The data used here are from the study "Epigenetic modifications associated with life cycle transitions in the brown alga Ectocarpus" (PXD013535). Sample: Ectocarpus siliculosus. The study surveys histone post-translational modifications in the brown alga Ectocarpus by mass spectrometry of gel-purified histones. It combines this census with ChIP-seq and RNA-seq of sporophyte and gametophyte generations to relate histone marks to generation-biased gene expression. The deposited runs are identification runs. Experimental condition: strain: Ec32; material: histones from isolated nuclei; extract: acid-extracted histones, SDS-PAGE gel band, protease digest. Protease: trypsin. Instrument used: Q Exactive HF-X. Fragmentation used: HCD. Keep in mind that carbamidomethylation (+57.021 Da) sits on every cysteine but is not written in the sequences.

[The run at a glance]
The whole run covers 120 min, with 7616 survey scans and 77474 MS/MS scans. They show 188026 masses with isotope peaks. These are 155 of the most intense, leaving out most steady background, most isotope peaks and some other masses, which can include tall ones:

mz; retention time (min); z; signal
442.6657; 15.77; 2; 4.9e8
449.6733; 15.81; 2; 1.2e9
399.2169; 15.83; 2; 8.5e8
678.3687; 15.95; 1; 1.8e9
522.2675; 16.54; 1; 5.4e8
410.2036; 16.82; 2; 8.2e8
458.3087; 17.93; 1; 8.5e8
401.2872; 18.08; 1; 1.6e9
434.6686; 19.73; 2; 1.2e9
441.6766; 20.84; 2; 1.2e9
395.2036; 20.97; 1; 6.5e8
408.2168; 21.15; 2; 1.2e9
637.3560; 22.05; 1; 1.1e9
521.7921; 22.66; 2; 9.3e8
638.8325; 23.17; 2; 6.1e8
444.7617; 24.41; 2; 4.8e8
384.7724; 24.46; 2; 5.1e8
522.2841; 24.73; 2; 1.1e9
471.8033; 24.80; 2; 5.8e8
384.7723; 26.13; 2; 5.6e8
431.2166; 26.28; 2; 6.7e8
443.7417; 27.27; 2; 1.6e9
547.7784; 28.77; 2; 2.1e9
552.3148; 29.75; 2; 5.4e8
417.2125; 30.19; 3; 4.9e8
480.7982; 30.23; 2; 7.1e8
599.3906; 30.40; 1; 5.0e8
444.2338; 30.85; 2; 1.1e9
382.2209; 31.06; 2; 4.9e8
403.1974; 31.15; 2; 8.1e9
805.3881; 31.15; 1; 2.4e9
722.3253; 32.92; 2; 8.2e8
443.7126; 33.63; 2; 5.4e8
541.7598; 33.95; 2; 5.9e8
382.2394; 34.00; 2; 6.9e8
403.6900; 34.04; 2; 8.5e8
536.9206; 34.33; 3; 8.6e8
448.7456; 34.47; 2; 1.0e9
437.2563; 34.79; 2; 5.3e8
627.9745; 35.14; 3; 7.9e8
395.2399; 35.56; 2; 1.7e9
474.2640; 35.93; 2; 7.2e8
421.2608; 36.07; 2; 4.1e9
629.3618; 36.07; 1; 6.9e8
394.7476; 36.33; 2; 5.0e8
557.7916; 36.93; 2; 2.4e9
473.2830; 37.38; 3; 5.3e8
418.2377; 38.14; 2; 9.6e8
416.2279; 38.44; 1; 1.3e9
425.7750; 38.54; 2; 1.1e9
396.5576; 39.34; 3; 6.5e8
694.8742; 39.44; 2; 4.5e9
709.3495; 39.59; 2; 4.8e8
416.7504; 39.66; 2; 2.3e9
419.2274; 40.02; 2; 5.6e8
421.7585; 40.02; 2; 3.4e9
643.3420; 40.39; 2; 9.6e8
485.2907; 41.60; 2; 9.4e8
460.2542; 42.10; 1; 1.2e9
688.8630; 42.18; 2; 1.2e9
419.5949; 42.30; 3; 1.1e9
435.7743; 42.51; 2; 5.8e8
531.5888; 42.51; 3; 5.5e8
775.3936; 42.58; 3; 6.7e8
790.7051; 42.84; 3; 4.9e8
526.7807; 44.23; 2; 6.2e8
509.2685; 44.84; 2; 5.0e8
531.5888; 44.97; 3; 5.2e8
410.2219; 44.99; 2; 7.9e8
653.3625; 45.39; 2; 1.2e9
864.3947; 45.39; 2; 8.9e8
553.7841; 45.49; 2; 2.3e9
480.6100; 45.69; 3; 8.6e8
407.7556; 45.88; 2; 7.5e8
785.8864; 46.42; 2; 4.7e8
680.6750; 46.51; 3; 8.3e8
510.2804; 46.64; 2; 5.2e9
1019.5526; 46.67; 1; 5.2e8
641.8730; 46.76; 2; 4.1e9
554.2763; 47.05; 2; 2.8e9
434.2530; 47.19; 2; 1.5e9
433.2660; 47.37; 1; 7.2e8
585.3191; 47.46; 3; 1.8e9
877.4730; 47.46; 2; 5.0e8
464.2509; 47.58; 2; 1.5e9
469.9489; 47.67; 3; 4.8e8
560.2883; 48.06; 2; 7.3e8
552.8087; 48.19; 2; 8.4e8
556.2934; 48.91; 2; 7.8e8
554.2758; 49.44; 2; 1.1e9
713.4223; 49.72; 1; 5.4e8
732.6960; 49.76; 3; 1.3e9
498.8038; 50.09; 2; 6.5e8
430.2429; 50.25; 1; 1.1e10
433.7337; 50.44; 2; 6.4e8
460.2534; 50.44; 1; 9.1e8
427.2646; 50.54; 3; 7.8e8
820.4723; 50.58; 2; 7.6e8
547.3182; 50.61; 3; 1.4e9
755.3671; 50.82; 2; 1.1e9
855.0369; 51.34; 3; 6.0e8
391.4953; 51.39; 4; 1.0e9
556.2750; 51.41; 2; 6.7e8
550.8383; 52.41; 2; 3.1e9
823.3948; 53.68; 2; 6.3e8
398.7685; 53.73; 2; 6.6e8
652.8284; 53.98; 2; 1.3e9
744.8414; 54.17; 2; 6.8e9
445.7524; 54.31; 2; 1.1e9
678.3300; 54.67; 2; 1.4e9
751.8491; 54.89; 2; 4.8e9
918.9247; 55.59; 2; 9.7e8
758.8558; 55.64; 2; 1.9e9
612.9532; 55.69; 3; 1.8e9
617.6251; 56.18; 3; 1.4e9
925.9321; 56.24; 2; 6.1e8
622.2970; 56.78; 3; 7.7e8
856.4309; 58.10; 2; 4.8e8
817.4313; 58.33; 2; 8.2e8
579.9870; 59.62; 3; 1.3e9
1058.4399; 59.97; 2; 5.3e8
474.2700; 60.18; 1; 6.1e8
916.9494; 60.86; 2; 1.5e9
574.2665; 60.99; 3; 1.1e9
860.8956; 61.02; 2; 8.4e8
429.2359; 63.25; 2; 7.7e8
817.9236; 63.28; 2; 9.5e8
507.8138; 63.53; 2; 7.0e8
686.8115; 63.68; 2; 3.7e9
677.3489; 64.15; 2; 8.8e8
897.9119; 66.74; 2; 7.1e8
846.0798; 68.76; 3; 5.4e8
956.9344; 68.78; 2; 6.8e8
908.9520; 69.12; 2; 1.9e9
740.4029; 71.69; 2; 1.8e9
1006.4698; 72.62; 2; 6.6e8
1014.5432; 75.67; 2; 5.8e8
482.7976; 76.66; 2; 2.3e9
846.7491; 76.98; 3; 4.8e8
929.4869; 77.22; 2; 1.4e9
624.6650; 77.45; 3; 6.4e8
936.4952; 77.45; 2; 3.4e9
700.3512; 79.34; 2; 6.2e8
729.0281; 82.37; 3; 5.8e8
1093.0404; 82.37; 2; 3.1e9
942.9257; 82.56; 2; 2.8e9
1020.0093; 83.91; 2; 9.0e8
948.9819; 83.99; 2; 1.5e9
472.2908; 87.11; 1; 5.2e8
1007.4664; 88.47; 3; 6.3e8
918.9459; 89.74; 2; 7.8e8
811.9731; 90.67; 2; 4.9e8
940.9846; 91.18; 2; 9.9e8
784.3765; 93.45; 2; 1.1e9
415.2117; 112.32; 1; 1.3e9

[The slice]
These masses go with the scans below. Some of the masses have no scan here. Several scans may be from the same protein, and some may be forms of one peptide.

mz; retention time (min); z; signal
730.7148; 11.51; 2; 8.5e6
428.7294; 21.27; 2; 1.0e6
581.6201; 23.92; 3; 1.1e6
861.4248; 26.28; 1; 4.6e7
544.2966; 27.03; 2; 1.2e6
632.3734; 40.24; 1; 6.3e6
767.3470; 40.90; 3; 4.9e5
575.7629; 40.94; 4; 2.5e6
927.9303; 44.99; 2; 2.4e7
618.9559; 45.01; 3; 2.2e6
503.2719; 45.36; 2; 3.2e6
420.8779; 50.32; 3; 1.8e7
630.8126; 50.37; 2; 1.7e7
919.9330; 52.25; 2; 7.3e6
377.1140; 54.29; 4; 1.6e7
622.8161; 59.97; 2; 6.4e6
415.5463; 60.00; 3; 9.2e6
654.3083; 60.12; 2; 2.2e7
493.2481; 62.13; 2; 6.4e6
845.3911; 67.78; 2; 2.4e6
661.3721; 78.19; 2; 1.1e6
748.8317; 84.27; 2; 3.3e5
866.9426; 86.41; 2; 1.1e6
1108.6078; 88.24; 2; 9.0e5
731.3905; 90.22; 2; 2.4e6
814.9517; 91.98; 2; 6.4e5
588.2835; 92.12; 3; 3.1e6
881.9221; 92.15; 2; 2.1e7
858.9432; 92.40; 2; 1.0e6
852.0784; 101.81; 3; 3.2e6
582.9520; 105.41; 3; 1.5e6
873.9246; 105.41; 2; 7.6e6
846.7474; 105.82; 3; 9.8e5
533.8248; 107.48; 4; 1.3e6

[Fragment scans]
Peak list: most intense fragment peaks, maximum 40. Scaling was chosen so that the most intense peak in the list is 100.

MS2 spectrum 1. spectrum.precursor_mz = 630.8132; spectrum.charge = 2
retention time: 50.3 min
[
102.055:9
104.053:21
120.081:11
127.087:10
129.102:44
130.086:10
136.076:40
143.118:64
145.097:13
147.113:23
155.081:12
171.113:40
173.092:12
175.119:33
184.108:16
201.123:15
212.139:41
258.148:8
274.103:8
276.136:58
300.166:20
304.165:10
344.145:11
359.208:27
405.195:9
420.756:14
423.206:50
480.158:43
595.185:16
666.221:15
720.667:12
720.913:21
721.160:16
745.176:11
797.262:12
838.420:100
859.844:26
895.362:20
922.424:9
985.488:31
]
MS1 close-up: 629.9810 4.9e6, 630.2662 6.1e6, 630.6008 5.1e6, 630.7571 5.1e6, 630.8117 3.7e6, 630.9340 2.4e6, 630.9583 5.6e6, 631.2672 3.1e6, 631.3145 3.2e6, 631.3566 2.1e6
Fragment annotation: 104.053 M immonium, 120.081 F immonium, 175.119 y1, 212.139 b2-CH4SO, 276.136 b2, 359.208 b3-CH4SO, 405.195 b3-H2O, 423.206 b3, 838.420 y7, 985.488 y8
Match: M[+15.9949]KFPFFSNAR
P(correct): 90%

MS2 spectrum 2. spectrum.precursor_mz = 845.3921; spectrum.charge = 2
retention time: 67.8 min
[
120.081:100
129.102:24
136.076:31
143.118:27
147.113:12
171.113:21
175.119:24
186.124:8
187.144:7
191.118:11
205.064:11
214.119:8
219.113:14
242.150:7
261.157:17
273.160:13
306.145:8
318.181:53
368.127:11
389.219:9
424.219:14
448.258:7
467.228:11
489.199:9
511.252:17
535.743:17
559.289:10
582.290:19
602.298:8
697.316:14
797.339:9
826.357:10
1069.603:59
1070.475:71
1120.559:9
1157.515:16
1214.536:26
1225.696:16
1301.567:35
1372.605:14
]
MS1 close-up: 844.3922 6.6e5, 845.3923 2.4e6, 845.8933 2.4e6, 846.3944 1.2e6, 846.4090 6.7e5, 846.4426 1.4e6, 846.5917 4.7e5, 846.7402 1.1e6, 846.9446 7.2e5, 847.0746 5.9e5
Fragment annotation: 120.081 F immonium, 129.102 y1-H2O, 136.076 Y immonium, 143.118 a2, 147.113 y1, 171.113 b2, 186.124 y2-H2O, 191.118 int FA-CO, 219.113 int FA, 261.157 y3, 306.145 int FAS, 318.181 b3, 389.219 b4, 424.219 y4, 489.199 int PFED, 511.252 y5, 535.743 y10++, 582.290 y6, 602.298 b7-H2O, 697.316 y7, 826.357 y8, 1070.475 y10, 1157.515 y11, 1214.536 y12, 1301.567 y13, 1372.605 y14
Match: GIFASGSPFEDASYGGK
P(correct): 99%

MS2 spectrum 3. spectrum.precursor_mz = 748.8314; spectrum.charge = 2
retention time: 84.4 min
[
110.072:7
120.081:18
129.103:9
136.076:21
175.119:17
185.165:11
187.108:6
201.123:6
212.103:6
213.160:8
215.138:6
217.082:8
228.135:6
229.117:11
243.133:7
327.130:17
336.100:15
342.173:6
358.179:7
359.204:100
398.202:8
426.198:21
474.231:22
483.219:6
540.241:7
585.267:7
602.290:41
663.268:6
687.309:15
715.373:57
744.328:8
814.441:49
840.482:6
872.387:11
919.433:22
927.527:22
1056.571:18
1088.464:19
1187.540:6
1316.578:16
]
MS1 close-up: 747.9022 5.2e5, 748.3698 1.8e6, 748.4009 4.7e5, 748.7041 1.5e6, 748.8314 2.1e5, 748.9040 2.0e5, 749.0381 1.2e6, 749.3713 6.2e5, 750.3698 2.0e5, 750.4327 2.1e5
Fragment annotation: none made
Match: no peptide assigned

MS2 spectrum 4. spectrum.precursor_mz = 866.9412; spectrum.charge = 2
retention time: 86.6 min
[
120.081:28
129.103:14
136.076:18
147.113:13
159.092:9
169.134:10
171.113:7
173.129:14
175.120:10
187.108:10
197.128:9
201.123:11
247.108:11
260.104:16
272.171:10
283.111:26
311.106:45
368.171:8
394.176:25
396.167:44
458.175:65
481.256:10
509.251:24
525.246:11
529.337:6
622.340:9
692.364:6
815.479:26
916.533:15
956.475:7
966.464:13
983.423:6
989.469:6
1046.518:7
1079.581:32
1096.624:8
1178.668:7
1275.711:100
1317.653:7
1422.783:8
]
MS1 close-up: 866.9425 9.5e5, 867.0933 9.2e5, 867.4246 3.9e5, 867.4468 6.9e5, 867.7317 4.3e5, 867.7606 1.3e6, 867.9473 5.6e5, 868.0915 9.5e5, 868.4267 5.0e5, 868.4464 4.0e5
Fragment annotation: 120.081 F immonium, 136.076 Y immonium, 169.134 int PV-CO, 175.120 y1, 197.128 int PV, 247.108 b2-CH4SO, 272.171 y2, 283.111 a2, 311.106 b2, 394.176 b3-CH4SO, 458.175 b3, 815.479 y7, 916.533 y8, 1079.581 y9, 1178.668 y10, 1275.711 y11, 1422.783 y12
Match: M[+15.9949]YFPVYTPLAYVPR
P(correct): 99%

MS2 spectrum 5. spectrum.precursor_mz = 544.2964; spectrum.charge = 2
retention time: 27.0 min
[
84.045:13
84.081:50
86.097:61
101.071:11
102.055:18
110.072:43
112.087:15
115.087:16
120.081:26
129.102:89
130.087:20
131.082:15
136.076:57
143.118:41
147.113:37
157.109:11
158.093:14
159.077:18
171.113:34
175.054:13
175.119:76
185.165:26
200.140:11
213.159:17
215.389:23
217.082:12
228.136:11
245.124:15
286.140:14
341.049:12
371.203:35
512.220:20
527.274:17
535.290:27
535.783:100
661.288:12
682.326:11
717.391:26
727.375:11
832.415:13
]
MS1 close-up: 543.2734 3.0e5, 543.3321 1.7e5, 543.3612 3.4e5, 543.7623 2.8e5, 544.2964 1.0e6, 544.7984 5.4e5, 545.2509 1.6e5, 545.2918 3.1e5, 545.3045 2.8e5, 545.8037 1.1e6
Fragment annotation: 86.097 L/I immonium, 112.087 R-NH3 immonium, 157.109 y1-H2O, 158.093 y1-NH3, 175.119 y1, 245.124 y2-NH3, 286.140 int GDL, 371.203 b3, 535.290 p-H2O++, 535.783 p-NH3++, 717.391 y7, 727.375 b7, 832.415 y8
Match: RVDGDLAVSR
P(correct): 90%

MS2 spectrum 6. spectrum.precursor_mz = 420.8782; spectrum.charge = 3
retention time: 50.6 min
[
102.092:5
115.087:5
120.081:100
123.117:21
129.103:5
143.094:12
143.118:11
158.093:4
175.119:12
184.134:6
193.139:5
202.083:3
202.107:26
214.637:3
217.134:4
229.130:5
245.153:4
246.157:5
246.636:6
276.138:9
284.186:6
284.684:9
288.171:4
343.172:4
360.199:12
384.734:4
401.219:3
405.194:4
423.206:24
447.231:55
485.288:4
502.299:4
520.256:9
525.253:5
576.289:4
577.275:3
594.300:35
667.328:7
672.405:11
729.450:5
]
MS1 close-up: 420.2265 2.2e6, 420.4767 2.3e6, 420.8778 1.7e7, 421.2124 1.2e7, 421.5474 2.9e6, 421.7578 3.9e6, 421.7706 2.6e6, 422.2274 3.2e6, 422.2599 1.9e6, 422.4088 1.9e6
The same neutral mass as scan 1, in a different charge state and at about the same time. Recurring here: that scan's b2, b3 and y1.
Fragment annotation: 120.081 F immonium, 158.093 y1-NH3, 175.119 y1, 202.083 int SN, 229.130 y2-NH3, 246.157 y2, 276.138 b2, 343.172 y3-NH3, 360.199 y3, 405.194 b3-H2O, 423.206 b3, 447.231 y4, 520.256 b4, 576.289 y5-H2O, 577.275 y5-NH3, 594.300 y5, 667.328 b5
Match: M[+15.9949]KFPFFSNAR
P(correct): 99%

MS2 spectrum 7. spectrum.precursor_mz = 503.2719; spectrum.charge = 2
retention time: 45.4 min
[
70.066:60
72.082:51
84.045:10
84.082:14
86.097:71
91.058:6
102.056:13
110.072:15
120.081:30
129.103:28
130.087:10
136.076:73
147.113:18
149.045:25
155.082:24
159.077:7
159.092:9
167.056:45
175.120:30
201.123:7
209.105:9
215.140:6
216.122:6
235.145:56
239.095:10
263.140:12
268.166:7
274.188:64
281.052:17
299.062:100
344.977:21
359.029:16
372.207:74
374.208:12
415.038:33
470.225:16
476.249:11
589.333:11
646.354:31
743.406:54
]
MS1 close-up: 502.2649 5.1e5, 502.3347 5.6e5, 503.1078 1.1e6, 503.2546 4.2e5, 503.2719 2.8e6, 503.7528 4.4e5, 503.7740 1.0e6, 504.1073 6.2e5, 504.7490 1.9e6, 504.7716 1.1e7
Fragment annotation: 70.066 P immonium, 72.082 V immonium, 86.097 L/I immonium, 136.076 Y immonium, 155.082 int PG, 175.120 y1, 201.123 int LS, 235.145 a2, 263.140 b2, 268.166 int PGL, 274.188 y2, 372.207 y7++, 470.225 int PGLSD, 476.249 y4, 589.333 y5, 646.354 y6, 743.406 y7
Match: VYPGLSDVR
P(correct): 99%

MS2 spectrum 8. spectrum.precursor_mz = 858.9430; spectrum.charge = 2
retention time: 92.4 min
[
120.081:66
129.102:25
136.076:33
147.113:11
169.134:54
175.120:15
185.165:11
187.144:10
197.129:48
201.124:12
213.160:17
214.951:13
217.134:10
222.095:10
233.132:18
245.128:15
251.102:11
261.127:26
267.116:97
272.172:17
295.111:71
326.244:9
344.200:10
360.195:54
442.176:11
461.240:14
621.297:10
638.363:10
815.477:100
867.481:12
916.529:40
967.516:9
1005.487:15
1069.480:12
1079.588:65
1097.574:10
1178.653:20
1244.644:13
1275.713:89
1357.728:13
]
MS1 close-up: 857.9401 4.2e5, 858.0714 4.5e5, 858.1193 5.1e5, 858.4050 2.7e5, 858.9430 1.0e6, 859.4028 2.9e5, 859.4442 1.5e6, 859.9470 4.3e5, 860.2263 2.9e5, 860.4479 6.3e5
Against scan 4, this peptide measures about 16.00 Da lighter. The peaks in common include that scan's y1, y2, y7, y8, y9, y10 and y11. Moved by the same mass: that scan's b2 to 295.111, b3 to 442.176.
Fragment annotation: 120.081 F immonium, 136.076 Y immonium, 169.134 int PV-CO, 175.120 y1, 197.129 int PV, 217.134 int FP-CO, 245.128 int FP, 267.116 a2, 272.172 y2, 295.111 b2, 360.195 int PVY, 442.176 b3, 461.240 int PVYT, 638.363 y11++, 815.477 y7, 916.529 y8, 1079.588 y9, 1178.653 y10, 1275.713 y11
Match: MYFPVYTPLAYVPR
P(correct): 99%

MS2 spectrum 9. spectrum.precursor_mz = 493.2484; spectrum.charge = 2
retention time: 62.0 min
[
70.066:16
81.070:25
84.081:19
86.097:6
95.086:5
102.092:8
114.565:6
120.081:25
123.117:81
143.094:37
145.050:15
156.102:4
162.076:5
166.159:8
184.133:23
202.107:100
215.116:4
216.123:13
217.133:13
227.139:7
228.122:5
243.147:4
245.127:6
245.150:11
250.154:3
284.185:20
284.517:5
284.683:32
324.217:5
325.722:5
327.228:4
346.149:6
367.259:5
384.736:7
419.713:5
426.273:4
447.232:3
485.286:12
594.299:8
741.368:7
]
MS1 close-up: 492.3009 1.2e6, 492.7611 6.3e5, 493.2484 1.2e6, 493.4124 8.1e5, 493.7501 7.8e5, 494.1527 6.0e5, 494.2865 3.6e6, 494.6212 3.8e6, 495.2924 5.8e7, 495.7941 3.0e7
Compared with scan 6, the neutral mass is about 275.13 Da lighter. Recurring here: that scan's y4 and y5. Moved by the same mass: that scan's b4 to 245.127 (b2 here).
Fragment annotation: 70.066 P immonium, 120.081 F immonium, 215.116 y4-H2O++, 217.133 a2, 245.127 b2, 419.713 y7++, 447.232 y4, 594.299 y5, 741.368 y6
Match: FPFFSNAR
P(correct): 99%

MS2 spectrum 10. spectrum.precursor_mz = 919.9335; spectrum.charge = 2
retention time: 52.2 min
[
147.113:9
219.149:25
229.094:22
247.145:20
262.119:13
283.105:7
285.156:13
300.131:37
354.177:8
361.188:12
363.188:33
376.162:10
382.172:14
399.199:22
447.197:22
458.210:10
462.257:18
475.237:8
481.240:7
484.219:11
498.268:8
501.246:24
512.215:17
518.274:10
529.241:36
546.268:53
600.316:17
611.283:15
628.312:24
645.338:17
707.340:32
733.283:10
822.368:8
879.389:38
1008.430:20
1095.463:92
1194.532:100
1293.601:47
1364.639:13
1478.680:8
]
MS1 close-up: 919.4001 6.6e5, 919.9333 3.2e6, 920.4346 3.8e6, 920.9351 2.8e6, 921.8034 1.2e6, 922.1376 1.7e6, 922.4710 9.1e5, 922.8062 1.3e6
Fragment annotation: 147.113 y1, 219.149 a2, 229.094 int NN, 247.145 b2, 262.119 int FN, 285.156 int NAV, 300.131 int NNA, 361.188 b3, 363.188 y3, 376.162 int FNN, 399.199 int NNAV, 447.197 int FNNA, 462.257 y4, 518.274 a5, 529.241 b5-NH3, 546.268 b5, 628.312 b6-NH3, 645.338 b6, 707.340 y7, 822.368 y8, 879.389 y9, 1008.430 y10, 1095.463 y11, 1194.532 y12, 1293.601 y13, 1364.639 y14, 1478.680 y15
Match: VFNNAVVSEGDGGMVSEK
P(correct): 99%

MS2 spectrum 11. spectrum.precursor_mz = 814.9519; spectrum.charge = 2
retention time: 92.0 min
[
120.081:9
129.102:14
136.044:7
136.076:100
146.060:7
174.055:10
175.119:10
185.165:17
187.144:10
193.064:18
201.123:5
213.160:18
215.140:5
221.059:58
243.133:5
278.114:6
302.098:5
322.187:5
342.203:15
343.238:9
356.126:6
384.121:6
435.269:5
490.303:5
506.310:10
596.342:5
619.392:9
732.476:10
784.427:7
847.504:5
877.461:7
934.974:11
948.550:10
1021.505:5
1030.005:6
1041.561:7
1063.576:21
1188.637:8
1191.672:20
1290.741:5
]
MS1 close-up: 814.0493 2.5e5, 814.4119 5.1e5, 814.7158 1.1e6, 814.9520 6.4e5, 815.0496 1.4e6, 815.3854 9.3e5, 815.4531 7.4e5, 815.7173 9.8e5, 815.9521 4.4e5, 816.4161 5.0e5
Fragment annotation: 120.081 F immonium, 129.102 y1-H2O, 136.076 Y immonium, 185.165 a2, 213.160 b2, 342.203 b3, 343.238 y3, 490.303 y4, 1041.561 y9, 1188.637 y10
Match: VLEVFSSYITFPVK
P(correct): 90%

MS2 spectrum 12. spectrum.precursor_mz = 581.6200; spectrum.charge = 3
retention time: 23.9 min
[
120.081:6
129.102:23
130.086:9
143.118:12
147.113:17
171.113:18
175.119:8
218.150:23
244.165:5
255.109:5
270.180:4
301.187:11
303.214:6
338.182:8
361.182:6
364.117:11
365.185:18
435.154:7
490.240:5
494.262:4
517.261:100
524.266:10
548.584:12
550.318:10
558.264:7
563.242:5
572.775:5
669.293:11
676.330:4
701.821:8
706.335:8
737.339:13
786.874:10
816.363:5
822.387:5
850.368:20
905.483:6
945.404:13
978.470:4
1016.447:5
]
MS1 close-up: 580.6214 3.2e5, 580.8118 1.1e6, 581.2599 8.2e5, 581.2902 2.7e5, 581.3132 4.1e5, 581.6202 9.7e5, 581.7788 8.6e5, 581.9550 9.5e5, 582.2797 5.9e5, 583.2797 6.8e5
Fragment annotation: 143.118 a2, 171.113 b2, 175.119 y1, 270.180 b3, 361.182 y3, 558.264 y9++, 701.821 y12++, 737.339 y13++, 786.874 y14++, 822.387 y15++, 850.368 y7, 978.470 y8
Match: VAVATADHKPYNDGER
P(correct): 99%
Likely also present: DRPANDFEAK [z=2] - 147.113 y1, 218.150 y2, 494.262 y4, 669.293 b6, 816.363 b7, 945.404 b8, 1016.447 b9

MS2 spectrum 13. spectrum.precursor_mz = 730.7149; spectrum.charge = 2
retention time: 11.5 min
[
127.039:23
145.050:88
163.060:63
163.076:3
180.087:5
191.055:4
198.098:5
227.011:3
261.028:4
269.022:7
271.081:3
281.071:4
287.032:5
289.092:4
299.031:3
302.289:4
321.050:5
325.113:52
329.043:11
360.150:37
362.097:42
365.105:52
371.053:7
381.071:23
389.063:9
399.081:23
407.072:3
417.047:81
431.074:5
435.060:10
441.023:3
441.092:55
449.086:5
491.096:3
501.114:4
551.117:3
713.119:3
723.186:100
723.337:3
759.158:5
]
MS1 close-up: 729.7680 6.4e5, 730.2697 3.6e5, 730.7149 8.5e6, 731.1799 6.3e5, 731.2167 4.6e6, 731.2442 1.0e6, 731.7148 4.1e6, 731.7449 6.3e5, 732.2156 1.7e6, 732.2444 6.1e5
Fragment annotation: none made
Match: no peptide assigned

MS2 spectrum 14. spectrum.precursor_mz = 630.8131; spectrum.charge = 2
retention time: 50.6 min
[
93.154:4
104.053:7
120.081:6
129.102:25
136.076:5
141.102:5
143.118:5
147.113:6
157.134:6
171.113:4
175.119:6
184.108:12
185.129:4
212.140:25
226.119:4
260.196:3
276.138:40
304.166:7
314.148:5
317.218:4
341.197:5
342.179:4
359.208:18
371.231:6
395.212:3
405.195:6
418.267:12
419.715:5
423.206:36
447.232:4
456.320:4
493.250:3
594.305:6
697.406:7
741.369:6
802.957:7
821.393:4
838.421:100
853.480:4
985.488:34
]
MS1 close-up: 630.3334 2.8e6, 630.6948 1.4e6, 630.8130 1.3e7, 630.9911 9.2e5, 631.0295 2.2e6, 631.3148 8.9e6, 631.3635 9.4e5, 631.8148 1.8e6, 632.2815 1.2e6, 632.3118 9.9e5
Same precursor as scan 1 and at about the same time. Recurring here: that scan's b2, b3, y1, y7 and y8.
Fragment annotation: 104.053 M immonium, 120.081 F immonium, 175.119 y1, 212.140 b2-CH4SO, 276.138 b2, 359.208 b3-CH4SO, 395.212 a3, 405.195 b3-H2O, 419.715 y7++, 423.206 b3, 447.232 y4, 493.250 y8++, 594.305 y5, 741.369 y6, 821.393 y7-NH3, 838.421 y7, 985.488 y8
Match: M[+15.9949]KFPFFSNAR
P(correct): 99%

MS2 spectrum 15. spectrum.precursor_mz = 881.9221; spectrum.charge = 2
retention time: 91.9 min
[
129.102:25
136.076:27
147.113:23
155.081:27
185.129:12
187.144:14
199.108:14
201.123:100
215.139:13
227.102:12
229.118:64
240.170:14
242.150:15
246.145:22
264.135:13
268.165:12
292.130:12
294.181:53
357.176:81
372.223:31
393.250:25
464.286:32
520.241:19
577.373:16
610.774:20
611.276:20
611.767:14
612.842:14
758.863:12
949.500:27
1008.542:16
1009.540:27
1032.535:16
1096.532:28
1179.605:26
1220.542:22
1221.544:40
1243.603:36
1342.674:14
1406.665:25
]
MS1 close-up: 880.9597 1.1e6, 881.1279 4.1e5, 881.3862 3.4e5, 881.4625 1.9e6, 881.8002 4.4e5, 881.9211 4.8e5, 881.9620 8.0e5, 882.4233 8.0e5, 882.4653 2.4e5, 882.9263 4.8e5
Fragment annotation: 129.102 y1-H2O, 136.076 Y immonium, 147.113 y1, 185.129 int AL, 201.123 a2, 229.118 b2, 242.150 int LQ, 264.135 int QY-CO, 292.130 int QY, 294.181 y2, 357.176 b3, 393.250 y3, 464.286 y4, 520.241 b4, 577.373 y5, 758.863 y13-H2O++, 949.500 y9, 1032.535 y10-CH4SO, 1096.532 y10, 1179.605 y11-CH4SO, 1243.603 y11, 1342.674 y12-CH4SO, 1406.665 y12
Match: DLQYFM[+15.9949]DDAALAVFK
P(correct): 99%

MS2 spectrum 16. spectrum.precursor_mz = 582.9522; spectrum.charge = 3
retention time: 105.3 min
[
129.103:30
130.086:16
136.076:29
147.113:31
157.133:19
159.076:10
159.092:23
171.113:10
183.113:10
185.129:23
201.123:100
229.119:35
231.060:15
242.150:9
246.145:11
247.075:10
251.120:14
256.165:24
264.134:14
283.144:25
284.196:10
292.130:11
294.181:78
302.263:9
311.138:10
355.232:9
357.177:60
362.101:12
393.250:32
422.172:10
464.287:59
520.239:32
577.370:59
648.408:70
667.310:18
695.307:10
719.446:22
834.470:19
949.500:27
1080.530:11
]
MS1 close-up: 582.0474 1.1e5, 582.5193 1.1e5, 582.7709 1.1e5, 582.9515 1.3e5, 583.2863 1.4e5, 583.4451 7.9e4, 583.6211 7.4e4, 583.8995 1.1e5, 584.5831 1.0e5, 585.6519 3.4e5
Relative to scan 15, this peptide measures about 15.99 Da lighter. Shared peaks include scan 15's b3, b4, y1, y2, y3, y4, y5 and y9. Moved by the same mass: that scan's y10 to 1080.530.
Fragment annotation: 129.103 y1-H2O, 130.086 y1-NH3, 136.076 Y immonium, 147.113 y1, 157.133 int AL-CO, 171.113 int AV, 185.129 int AL, 201.123 a2, 229.119 b2, 231.060 int DD, 242.150 int LQ, 247.075 int MD, 256.165 int AAL, 264.134 int QY-CO, 283.144 int YF-CO, 284.196 int LAV, 292.130 int QY, 294.181 y2, 311.138 int YF, 355.232 int ALAV, 357.177 b3, 362.101 int MDD, 393.250 y3, 464.287 y4, 520.239 b4, 577.370 y5, 648.408 y6, 667.310 b5, 719.446 y7, 834.470 y8, 949.500 y9, 1080.530 y10
Match: DLQYFMDDAALAVFK
P(correct): 99%

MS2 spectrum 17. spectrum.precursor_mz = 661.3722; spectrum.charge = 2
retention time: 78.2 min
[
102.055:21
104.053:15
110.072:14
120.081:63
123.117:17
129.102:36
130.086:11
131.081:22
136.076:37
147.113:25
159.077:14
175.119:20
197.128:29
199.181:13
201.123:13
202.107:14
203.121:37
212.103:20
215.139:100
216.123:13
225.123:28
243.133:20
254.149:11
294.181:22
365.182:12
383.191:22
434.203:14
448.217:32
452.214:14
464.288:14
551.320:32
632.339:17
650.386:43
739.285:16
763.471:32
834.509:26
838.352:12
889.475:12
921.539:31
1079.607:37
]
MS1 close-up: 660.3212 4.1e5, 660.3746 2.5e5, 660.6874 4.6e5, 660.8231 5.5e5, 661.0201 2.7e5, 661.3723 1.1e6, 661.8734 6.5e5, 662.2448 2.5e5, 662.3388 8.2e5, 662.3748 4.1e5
Fragment annotation: 102.055 a1, 120.081 F immonium, 129.102 y1-H2O, 130.086 y1-NH3, 131.081 int GT-CO, 147.113 y1, 159.077 int GT, 215.139 a2, 225.123 b2-H2O, 243.133 b2, 294.181 y2, 383.191 b4-H2O, 464.288 y4, 551.320 y5, 650.386 y6, 763.471 y7, 834.509 y8, 921.539 y9, 1079.607 y11
Match: ELGTSAIVSGLFK
P(correct): 99%

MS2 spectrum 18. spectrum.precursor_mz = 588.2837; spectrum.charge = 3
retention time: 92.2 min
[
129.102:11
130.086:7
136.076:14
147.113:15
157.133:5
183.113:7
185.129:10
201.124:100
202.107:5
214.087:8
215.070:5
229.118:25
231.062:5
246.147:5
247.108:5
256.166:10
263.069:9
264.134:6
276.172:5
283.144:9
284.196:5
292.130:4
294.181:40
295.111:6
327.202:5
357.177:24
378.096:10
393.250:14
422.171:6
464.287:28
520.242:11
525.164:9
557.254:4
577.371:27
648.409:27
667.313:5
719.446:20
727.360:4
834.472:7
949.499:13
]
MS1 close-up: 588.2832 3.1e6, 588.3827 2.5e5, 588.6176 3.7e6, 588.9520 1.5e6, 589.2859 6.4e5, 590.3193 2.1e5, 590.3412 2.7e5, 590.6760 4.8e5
Same neutral mass as scan 15, at another charge and at about the same time. Recurring here: that scan's b3, b4, y1, y2, y3, y4, y5 and y9.
Fragment annotation: 129.102 y1-H2O, 130.086 y1-NH3, 136.076 Y immonium, 147.113 y1, 157.133 int AL-CO, 185.129 int AL, 201.124 a2, 229.118 b2, 231.062 int DD, 256.166 int AAL, 263.069 int M[+15.9949]D, 264.134 int QY-CO, 276.172 y2-H2O, 284.196 int LAV, 292.130 int QY, 294.181 y2, 295.111 int FM[+15.9949], 327.202 int AALA, 357.177 b3, 378.096 int M[+15.9949]DD, 393.250 y3, 464.287 y4, 520.242 b4, 525.164 int FM[+15.9949]DD, 577.371 y5, 648.409 y6, 667.313 b5, 719.446 y7, 834.472 y8, 949.499 y9
Match: DLQYFM[+15.9949]DDAALAVFK
P(correct): 99%

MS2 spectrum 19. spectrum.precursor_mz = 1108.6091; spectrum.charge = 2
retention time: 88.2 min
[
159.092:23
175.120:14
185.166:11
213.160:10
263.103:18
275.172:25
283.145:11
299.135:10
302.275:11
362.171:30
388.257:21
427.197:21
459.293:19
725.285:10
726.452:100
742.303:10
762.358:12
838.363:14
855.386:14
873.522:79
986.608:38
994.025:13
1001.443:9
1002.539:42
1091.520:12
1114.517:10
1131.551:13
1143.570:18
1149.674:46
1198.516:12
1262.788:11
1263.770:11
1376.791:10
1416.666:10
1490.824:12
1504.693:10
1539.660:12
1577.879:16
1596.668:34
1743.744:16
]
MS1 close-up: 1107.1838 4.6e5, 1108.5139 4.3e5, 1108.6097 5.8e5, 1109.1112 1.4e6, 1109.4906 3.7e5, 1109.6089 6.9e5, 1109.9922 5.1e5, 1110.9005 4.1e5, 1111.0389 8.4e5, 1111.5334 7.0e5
Fragment annotation: 185.166 a2, 213.160 b2, 275.172 y3, 299.135 int PSN, 388.257 y4, 427.197 int PSNQ, 459.293 y5, 726.452 y8, 873.522 y9, 986.608 y10, 994.025 y19-NH3++, 1002.539 y19++, 1149.674 y11, 1376.791 y13, 1490.824 y14, 1577.879 y15
Match: VLPSNQSNNLYIFPGLALGAK
P(correct): 99%

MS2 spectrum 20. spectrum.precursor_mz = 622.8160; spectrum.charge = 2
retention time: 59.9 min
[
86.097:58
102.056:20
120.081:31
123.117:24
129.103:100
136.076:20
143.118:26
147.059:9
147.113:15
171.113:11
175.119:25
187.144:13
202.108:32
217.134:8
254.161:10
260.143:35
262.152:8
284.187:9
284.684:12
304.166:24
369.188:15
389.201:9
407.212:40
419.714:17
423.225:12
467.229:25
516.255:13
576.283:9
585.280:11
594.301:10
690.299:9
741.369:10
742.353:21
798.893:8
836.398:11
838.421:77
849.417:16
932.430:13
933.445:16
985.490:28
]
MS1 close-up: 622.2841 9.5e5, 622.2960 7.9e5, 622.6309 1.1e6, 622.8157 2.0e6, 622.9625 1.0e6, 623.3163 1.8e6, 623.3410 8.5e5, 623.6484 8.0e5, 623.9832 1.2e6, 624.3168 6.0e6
Against scan 14, the neutral mass is about 15.99 Da lighter. Recurring here: that scan's y1, y5, y6, y7, y7++ and y8. Shifted by that mass: scan 14's b2 to 260.143, b3 to 407.212.
Fragment annotation: 120.081 F immonium, 175.119 y1, 260.143 b2, 389.201 b3-H2O, 407.212 b3, 419.714 y7++, 594.301 y5, 741.369 y6, 838.421 y7, 985.490 y8
Match: MKFPFFSNAR
P(correct): 99%

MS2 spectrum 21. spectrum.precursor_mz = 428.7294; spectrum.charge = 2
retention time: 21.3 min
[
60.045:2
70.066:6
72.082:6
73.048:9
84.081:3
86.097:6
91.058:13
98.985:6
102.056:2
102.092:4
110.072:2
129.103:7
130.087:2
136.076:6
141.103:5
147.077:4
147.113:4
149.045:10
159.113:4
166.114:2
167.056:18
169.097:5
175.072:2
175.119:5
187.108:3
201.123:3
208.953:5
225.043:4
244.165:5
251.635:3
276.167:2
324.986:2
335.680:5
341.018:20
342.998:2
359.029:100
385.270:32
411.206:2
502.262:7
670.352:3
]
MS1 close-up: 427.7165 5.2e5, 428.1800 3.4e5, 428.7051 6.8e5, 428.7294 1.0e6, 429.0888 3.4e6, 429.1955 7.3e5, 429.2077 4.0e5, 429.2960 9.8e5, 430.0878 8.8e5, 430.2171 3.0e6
Fragment annotation: 60.045 S immonium, 70.066 P immonium, 72.082 V immonium, 102.056 E immonium, 159.113 a2, 169.097 b2-H2O, 175.119 y1, 187.108 b2, 251.635 y4++, 276.167 y2, 335.680 y6++, 502.262 y4, 670.352 y6
Match: VSPAPETR
P(correct): 90%

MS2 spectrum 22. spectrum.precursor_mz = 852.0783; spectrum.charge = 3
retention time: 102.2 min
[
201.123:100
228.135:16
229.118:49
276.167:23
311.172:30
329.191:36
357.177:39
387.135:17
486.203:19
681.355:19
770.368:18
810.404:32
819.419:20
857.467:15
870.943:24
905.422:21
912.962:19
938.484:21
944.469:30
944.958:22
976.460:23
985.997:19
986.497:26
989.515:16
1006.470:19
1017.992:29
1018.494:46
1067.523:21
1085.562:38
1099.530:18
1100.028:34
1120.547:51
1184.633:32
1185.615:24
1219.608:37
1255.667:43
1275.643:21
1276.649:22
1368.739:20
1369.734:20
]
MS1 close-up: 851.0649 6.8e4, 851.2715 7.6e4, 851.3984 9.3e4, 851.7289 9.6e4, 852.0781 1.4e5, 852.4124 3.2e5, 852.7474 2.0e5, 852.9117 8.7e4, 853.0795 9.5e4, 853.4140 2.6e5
Relative to scan 15, the neutral mass is about 791.38 Da heavier. Shared peaks include that scan's b2 and b3. Shifted by that mass: scan 15's y1 to 938.484 (y7 here), y2 to 1085.562 (y8 here), y3 to 1184.633 (y9 here), y4 to 1255.667 (y10 here), y5 to 1368.739 (y11 here).
Fragment annotation: 201.123 a2, 229.118 b2, 276.167 y2, 357.177 b3, 681.355 y5, 810.404 y6, 870.943 y15++, 938.484 y7, 944.469 y16++, 985.997 y17-CH4SO++, 986.497 y17-CH4SO++ 13C, 1017.992 y17++, 1018.494 y17++ 13C, 1067.523 y18-CH4SO++, 1085.562 y8, 1099.530 y18++, 1100.028 y18++ 13C, 1184.633 y9, 1255.667 y10, 1368.739 y11, 1369.734 y11 13C
Match: DLQYFM[+15.9949]DDAALAVFKEYIETR
P(correct): 99%

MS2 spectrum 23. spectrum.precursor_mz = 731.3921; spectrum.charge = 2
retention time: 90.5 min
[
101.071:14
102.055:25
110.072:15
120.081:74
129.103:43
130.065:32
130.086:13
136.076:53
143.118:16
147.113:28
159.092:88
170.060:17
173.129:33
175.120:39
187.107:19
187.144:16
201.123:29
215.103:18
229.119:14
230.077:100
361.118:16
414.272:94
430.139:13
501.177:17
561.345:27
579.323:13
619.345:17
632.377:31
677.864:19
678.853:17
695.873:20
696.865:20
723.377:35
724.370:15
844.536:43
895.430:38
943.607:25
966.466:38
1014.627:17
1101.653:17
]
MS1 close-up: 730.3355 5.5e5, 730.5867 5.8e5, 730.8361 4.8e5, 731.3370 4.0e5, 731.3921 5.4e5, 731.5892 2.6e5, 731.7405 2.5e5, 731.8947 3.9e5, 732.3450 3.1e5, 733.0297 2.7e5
Fragment annotation: 120.081 F immonium, 129.103 y1-H2O, 130.086 y1-NH3, 147.113 y1, 230.077 b2, 361.118 b3, 414.272 y4, 430.139 b4-H2O, 501.177 b5-H2O, 561.345 y5, 632.377 y6, 844.536 y8, 943.607 y9, 1014.627 y10, 1101.653 y11
Match: DNMSAVLVAFPGLK
P(correct): 99%

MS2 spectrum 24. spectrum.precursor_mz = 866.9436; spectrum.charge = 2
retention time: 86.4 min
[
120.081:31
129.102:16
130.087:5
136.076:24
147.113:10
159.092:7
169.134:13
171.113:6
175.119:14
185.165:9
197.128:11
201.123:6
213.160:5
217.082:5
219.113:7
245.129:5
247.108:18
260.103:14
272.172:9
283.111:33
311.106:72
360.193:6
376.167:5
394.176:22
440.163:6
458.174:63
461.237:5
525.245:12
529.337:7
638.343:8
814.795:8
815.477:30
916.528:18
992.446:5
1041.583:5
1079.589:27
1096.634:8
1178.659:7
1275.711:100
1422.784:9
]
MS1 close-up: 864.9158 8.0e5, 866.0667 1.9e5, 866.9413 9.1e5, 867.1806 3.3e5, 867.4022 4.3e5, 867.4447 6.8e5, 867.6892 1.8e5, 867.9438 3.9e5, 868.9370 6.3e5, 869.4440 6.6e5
The same precursor as scan 4 and at about the same time. Recurring here: scan 4's y1, y2, y7, y8, y9, y10, y11 and y12.
Fragment annotation: 120.081 F immonium, 136.076 Y immonium, 169.134 int PV-CO, 175.119 y1, 197.128 int PV, 245.129 int FP, 247.108 b2-CH4SO, 272.172 y2, 283.111 a2, 311.106 b2, 360.193 int PVY, 394.176 b3-CH4SO, 440.163 b3-H2O, 458.174 b3, 461.237 int PVYT, 815.477 y7, 916.528 y8, 1079.589 y9, 1178.659 y10, 1275.711 y11, 1422.784 y12
Match: M[+15.9949]YFPVYTPLAYVPR
P(correct): 99%

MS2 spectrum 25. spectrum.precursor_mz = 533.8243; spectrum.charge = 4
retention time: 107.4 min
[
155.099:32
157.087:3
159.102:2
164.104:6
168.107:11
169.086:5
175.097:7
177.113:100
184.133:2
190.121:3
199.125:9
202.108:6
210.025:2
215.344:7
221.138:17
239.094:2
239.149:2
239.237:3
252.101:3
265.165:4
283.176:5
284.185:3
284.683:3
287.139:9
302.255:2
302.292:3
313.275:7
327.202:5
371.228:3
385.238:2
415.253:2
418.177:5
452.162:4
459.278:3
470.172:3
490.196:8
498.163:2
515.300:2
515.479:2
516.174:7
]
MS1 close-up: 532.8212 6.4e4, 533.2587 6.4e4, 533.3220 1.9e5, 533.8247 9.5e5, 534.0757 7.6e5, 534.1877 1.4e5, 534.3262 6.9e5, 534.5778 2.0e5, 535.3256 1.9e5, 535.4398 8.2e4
Fragment annotation: none made
Match: not identified

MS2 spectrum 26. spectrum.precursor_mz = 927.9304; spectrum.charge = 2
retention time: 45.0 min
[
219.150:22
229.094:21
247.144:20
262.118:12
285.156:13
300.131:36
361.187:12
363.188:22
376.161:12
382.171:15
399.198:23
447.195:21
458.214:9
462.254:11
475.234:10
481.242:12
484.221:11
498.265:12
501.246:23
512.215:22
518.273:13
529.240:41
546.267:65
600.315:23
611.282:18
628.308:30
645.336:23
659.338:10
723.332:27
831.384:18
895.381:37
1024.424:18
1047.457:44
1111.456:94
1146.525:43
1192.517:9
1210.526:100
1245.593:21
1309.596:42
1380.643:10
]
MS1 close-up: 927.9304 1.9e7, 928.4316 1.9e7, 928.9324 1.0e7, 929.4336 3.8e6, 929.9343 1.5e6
Compared with scan 10, this peptide measures about 15.99 Da heavier. The peaks in common include that scan's b2, b3, b5, b6, y3 and y4. Shifted by that mass: scan 10's y7 to 723.332, y9 to 895.381, y10 to 1024.424, y11 to 1111.456, y12 to 1210.526.
Fragment annotation: 219.150 a2, 229.094 int NN, 247.144 b2, 262.118 int FN, 285.156 int NAV, 300.131 int NNA, 361.187 b3, 363.188 y3, 376.161 int FNN, 399.198 int NNAV, 447.195 int FNNA, 462.254 y4, 475.234 b4, 518.273 a5, 529.240 b5-NH3, 546.267 b5, 628.308 b6-NH3, 645.336 b6, 659.338 y7-CH4SO, 723.332 y7, 831.384 y9-CH4SO, 895.381 y9, 1024.424 y10, 1047.457 y11-CH4SO, 1111.456 y11, 1146.525 y12-CH4SO, 1192.517 y12-H2O, 1210.526 y12, 1245.593 y13-CH4SO, 1309.596 y13, 1380.643 y14
Match: VFNNAVVSEGDGGM[+15.9949]VSEK
P(correct): 99%

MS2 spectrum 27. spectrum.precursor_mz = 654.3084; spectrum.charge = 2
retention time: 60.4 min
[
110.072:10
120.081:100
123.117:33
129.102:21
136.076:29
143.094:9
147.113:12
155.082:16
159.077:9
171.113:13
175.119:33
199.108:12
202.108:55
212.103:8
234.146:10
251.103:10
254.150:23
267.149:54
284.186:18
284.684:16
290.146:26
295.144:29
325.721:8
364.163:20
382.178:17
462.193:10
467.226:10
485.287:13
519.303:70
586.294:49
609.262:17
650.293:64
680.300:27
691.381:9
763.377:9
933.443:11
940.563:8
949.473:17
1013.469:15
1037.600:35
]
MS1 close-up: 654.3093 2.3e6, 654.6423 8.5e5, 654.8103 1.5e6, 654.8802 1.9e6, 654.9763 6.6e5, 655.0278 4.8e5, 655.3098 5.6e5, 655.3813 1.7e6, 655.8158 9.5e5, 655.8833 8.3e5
Fragment annotation: 120.081 F immonium, 136.076 Y immonium, 175.119 y1, 267.149 a2, 295.144 b2, 364.163 b3-H2O, 382.178 b3, 586.294 y6-CH4SO, 650.293 y6, 763.377 y7, 949.473 y9-CH4SO, 1013.469 y9
Match: FFSYIPGM[+15.9949]SSR
P(correct): 99%

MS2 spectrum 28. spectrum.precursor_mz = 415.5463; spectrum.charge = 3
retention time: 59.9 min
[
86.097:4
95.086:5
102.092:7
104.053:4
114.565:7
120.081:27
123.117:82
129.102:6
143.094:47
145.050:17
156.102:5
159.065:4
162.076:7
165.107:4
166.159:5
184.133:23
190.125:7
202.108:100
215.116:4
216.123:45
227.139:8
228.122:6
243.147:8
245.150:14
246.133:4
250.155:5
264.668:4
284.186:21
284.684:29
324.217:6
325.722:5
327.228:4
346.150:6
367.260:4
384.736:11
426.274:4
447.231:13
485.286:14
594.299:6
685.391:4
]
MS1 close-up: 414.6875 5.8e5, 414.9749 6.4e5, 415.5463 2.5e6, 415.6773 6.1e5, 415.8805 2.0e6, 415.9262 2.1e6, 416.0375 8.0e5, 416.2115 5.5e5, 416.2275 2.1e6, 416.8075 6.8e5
Fragment annotation: 104.053 M immonium, 120.081 F immonium, 215.116 y4-H2O++, 447.231 y4, 594.299 y5
Match: MKFPFFSNAR
P(correct): 60%

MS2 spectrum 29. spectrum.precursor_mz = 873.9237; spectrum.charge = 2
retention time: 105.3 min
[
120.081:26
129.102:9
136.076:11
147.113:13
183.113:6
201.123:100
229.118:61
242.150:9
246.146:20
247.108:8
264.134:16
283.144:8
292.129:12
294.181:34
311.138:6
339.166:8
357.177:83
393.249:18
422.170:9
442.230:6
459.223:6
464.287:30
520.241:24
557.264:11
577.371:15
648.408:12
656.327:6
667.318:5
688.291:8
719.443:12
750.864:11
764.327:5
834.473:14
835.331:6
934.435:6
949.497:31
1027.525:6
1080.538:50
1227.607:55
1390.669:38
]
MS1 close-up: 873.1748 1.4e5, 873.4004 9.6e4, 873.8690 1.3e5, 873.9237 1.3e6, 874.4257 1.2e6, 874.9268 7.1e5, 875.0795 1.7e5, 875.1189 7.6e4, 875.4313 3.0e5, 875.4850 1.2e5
The same neutral mass as scan 16, in a different charge state and at about the same time. Recurring here: scan 16's y3, y4, y5, y6, y7, y8, y9 and y10.
Fragment annotation: 120.081 F immonium, 129.102 y1-H2O, 136.076 Y immonium, 147.113 y1, 201.123 a2, 229.118 b2, 242.150 int LQ, 264.134 int QY-CO, 283.144 int YF-CO, 292.129 int QY, 294.181 y2, 311.138 int YF, 339.166 b3-H2O, 357.177 b3, 393.249 y3, 464.287 y4, 520.241 b4, 577.371 y5, 648.408 y6, 719.443 y7, 750.864 y13-H2O++, 834.473 y8, 949.497 y9, 1080.538 y10, 1227.607 y11, 1390.669 y12
Match: DLQYFMDDAALAVFK
P(correct): 99%

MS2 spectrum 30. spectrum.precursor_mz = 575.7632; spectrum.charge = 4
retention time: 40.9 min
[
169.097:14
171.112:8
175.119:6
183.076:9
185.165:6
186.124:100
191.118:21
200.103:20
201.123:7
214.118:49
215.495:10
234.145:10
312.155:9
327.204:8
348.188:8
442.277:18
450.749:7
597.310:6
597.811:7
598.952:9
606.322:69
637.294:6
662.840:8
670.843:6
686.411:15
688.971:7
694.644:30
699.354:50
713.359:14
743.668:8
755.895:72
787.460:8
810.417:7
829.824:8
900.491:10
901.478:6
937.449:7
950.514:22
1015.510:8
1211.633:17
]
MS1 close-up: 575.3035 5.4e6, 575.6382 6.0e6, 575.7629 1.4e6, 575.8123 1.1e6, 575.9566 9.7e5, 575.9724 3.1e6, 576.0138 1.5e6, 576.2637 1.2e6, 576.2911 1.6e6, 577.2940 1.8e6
Fragment annotation: 175.119 y1, 191.118 a2, 442.277 y4, 598.952 y15+++, 637.294 y16+++, 694.644 y18+++, 743.668 y19+++, 829.824 b14++
Match: AFGDDHDDRRDEDNLSPLGR
P(correct): 90%

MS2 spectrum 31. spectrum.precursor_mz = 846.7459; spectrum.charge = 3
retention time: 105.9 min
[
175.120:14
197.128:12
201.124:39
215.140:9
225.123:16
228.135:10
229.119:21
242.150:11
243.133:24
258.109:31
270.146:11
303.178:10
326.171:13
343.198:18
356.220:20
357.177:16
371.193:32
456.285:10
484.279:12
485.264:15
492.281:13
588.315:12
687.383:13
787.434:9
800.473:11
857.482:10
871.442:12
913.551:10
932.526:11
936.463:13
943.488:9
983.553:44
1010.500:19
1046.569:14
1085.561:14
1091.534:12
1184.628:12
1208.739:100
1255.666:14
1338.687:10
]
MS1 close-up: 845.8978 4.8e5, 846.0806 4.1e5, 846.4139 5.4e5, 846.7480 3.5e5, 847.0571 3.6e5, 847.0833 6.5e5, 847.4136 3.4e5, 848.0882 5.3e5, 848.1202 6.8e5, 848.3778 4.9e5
Relative to scan 22, the neutral mass is about 16.00 Da lighter. The peaks in common include scan 22's b2, b3, y8, y9 and y10. Shifted by that mass, divided by the ion's charge: scan 22's y16++ to 936.463, y18++ to 1091.534.
Fragment annotation: 175.120 y1, 201.124 a2, 229.119 b2, 258.109 int DAA, 357.177 b3, 371.193 int DAAL, 936.463 y16++, 1085.561 y8, 1091.534 y18++, 1184.628 y9, 1255.666 y10
Match: DLQYFMDDAALAVFKEYIETR
P(correct): 90%

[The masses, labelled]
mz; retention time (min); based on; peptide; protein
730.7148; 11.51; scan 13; unknown; -
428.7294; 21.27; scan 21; VSPAPETR; Protein phosphatase, putative (D8LJJ8)
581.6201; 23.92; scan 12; VAVATADHKPYNDGER; Protein phosphatase, putative (D8LJJ8)
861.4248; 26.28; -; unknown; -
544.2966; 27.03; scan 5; RVDGDLAVSR; Protein phosphatase, putative (D8LJJ8)
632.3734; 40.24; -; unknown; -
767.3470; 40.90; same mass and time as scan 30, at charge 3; AFGDDHDDRRDEDNLSPLGR; Malic enzyme NAD-binding domain-containing protein (D8LQY2)
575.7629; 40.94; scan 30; AFGDDHDDRRDEDNLSPLGR; Malic enzyme NAD-binding domain-containing protein (D8LQY2)
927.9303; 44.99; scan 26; VFNNAVVSEGDGGM[+15.9949]VSEK; cbbX
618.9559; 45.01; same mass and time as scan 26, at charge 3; VFNNAVVSEGDGGM[+15.9949]VSEK; cbbX
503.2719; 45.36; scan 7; VYPGLSDVR; Malic enzyme NAD-binding domain-containing protein (D8LQY2)
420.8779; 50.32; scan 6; M[+15.9949]KFPFFSNAR; cbbX
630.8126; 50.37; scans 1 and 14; M[+15.9949]KFPFFSNAR; cbbX
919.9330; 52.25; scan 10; VFNNAVVSEGDGGMVSEK; cbbX
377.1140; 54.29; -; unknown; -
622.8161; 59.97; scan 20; MKFPFFSNAR; cbbX
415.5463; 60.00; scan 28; MKFPFFSNAR (uncertain); cbbX, if the peptide is right
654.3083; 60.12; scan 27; FFSYIPGM[+15.9949]SSR; cbbX
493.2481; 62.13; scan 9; FPFFSNAR; cbbX
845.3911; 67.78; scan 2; GIFASGSPFEDASYGGK; Malic enzyme NAD-binding domain-containing protein (D8LQY2)
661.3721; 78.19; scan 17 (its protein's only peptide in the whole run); ELGTSAIVSGLFK; 5-formyltetrahydrofolate cyclo-ligase (D7FQL2) (rests on one peptide)
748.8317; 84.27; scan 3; unknown; -
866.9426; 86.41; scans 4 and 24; M[+15.9949]YFPVYTPLAYVPR; Malic enzyme NAD-binding domain-containing protein (D8LQY2)
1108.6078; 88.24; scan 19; VLPSNQSNNLYIFPGLALGAK; Malic enzyme NAD-binding domain-containing protein (D8LQY2)
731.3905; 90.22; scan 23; DNMSAVLVAFPGLK; Protein phosphatase, putative (D8LJJ8)
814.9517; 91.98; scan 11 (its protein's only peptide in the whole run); VLEVFSSYITFPVK; WSC domain-containing protein (D7FLJ3) (rests on one peptide)
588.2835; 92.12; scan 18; DLQYFM[+15.9949]DDAALAVFK; cbbX
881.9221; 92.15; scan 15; DLQYFM[+15.9949]DDAALAVFK; cbbX
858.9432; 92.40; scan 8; MYFPVYTPLAYVPR; Malic enzyme NAD-binding domain-containing protein (D8LQY2)
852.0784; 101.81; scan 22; DLQYFM[+15.9949]DDAALAVFKEYIETR; cbbX
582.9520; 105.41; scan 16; DLQYFMDDAALAVFK; cbbX
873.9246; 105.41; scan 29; DLQYFMDDAALAVFK; cbbX
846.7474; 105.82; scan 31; DLQYFMDDAALAVFKEYIETR; cbbX
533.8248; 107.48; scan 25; unknown; -

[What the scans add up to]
- Scans 1, 6, 9, 10, 14, 15, 16, 18, 20, 22, 26, 27, 29 and 31: 6 peptides of CbbX protein (cbbX, D8LPQ0). These scans cover residues 294-304, 329-359 and 376-393 of its 424 residues. Scan 28 may belong here too.
- Scans 2, 4, 7, 8, 19, 24 and 30: 5 peptides of Malic enzyme NAD-binding domain-containing protein (Esi_0061_0053, D8LQY2). These scans cover residues 63-100, 133-141, 176-195 and 201-214 of its 218 residues.
- Scans 5, 12, 21 and 23: 4 peptides of Protein phosphatase, putative (Esi_0026_0051, D8LJJ8). These scans cover residues 159-174, 188-197, 216-223 and 279-292 of its 343 residues.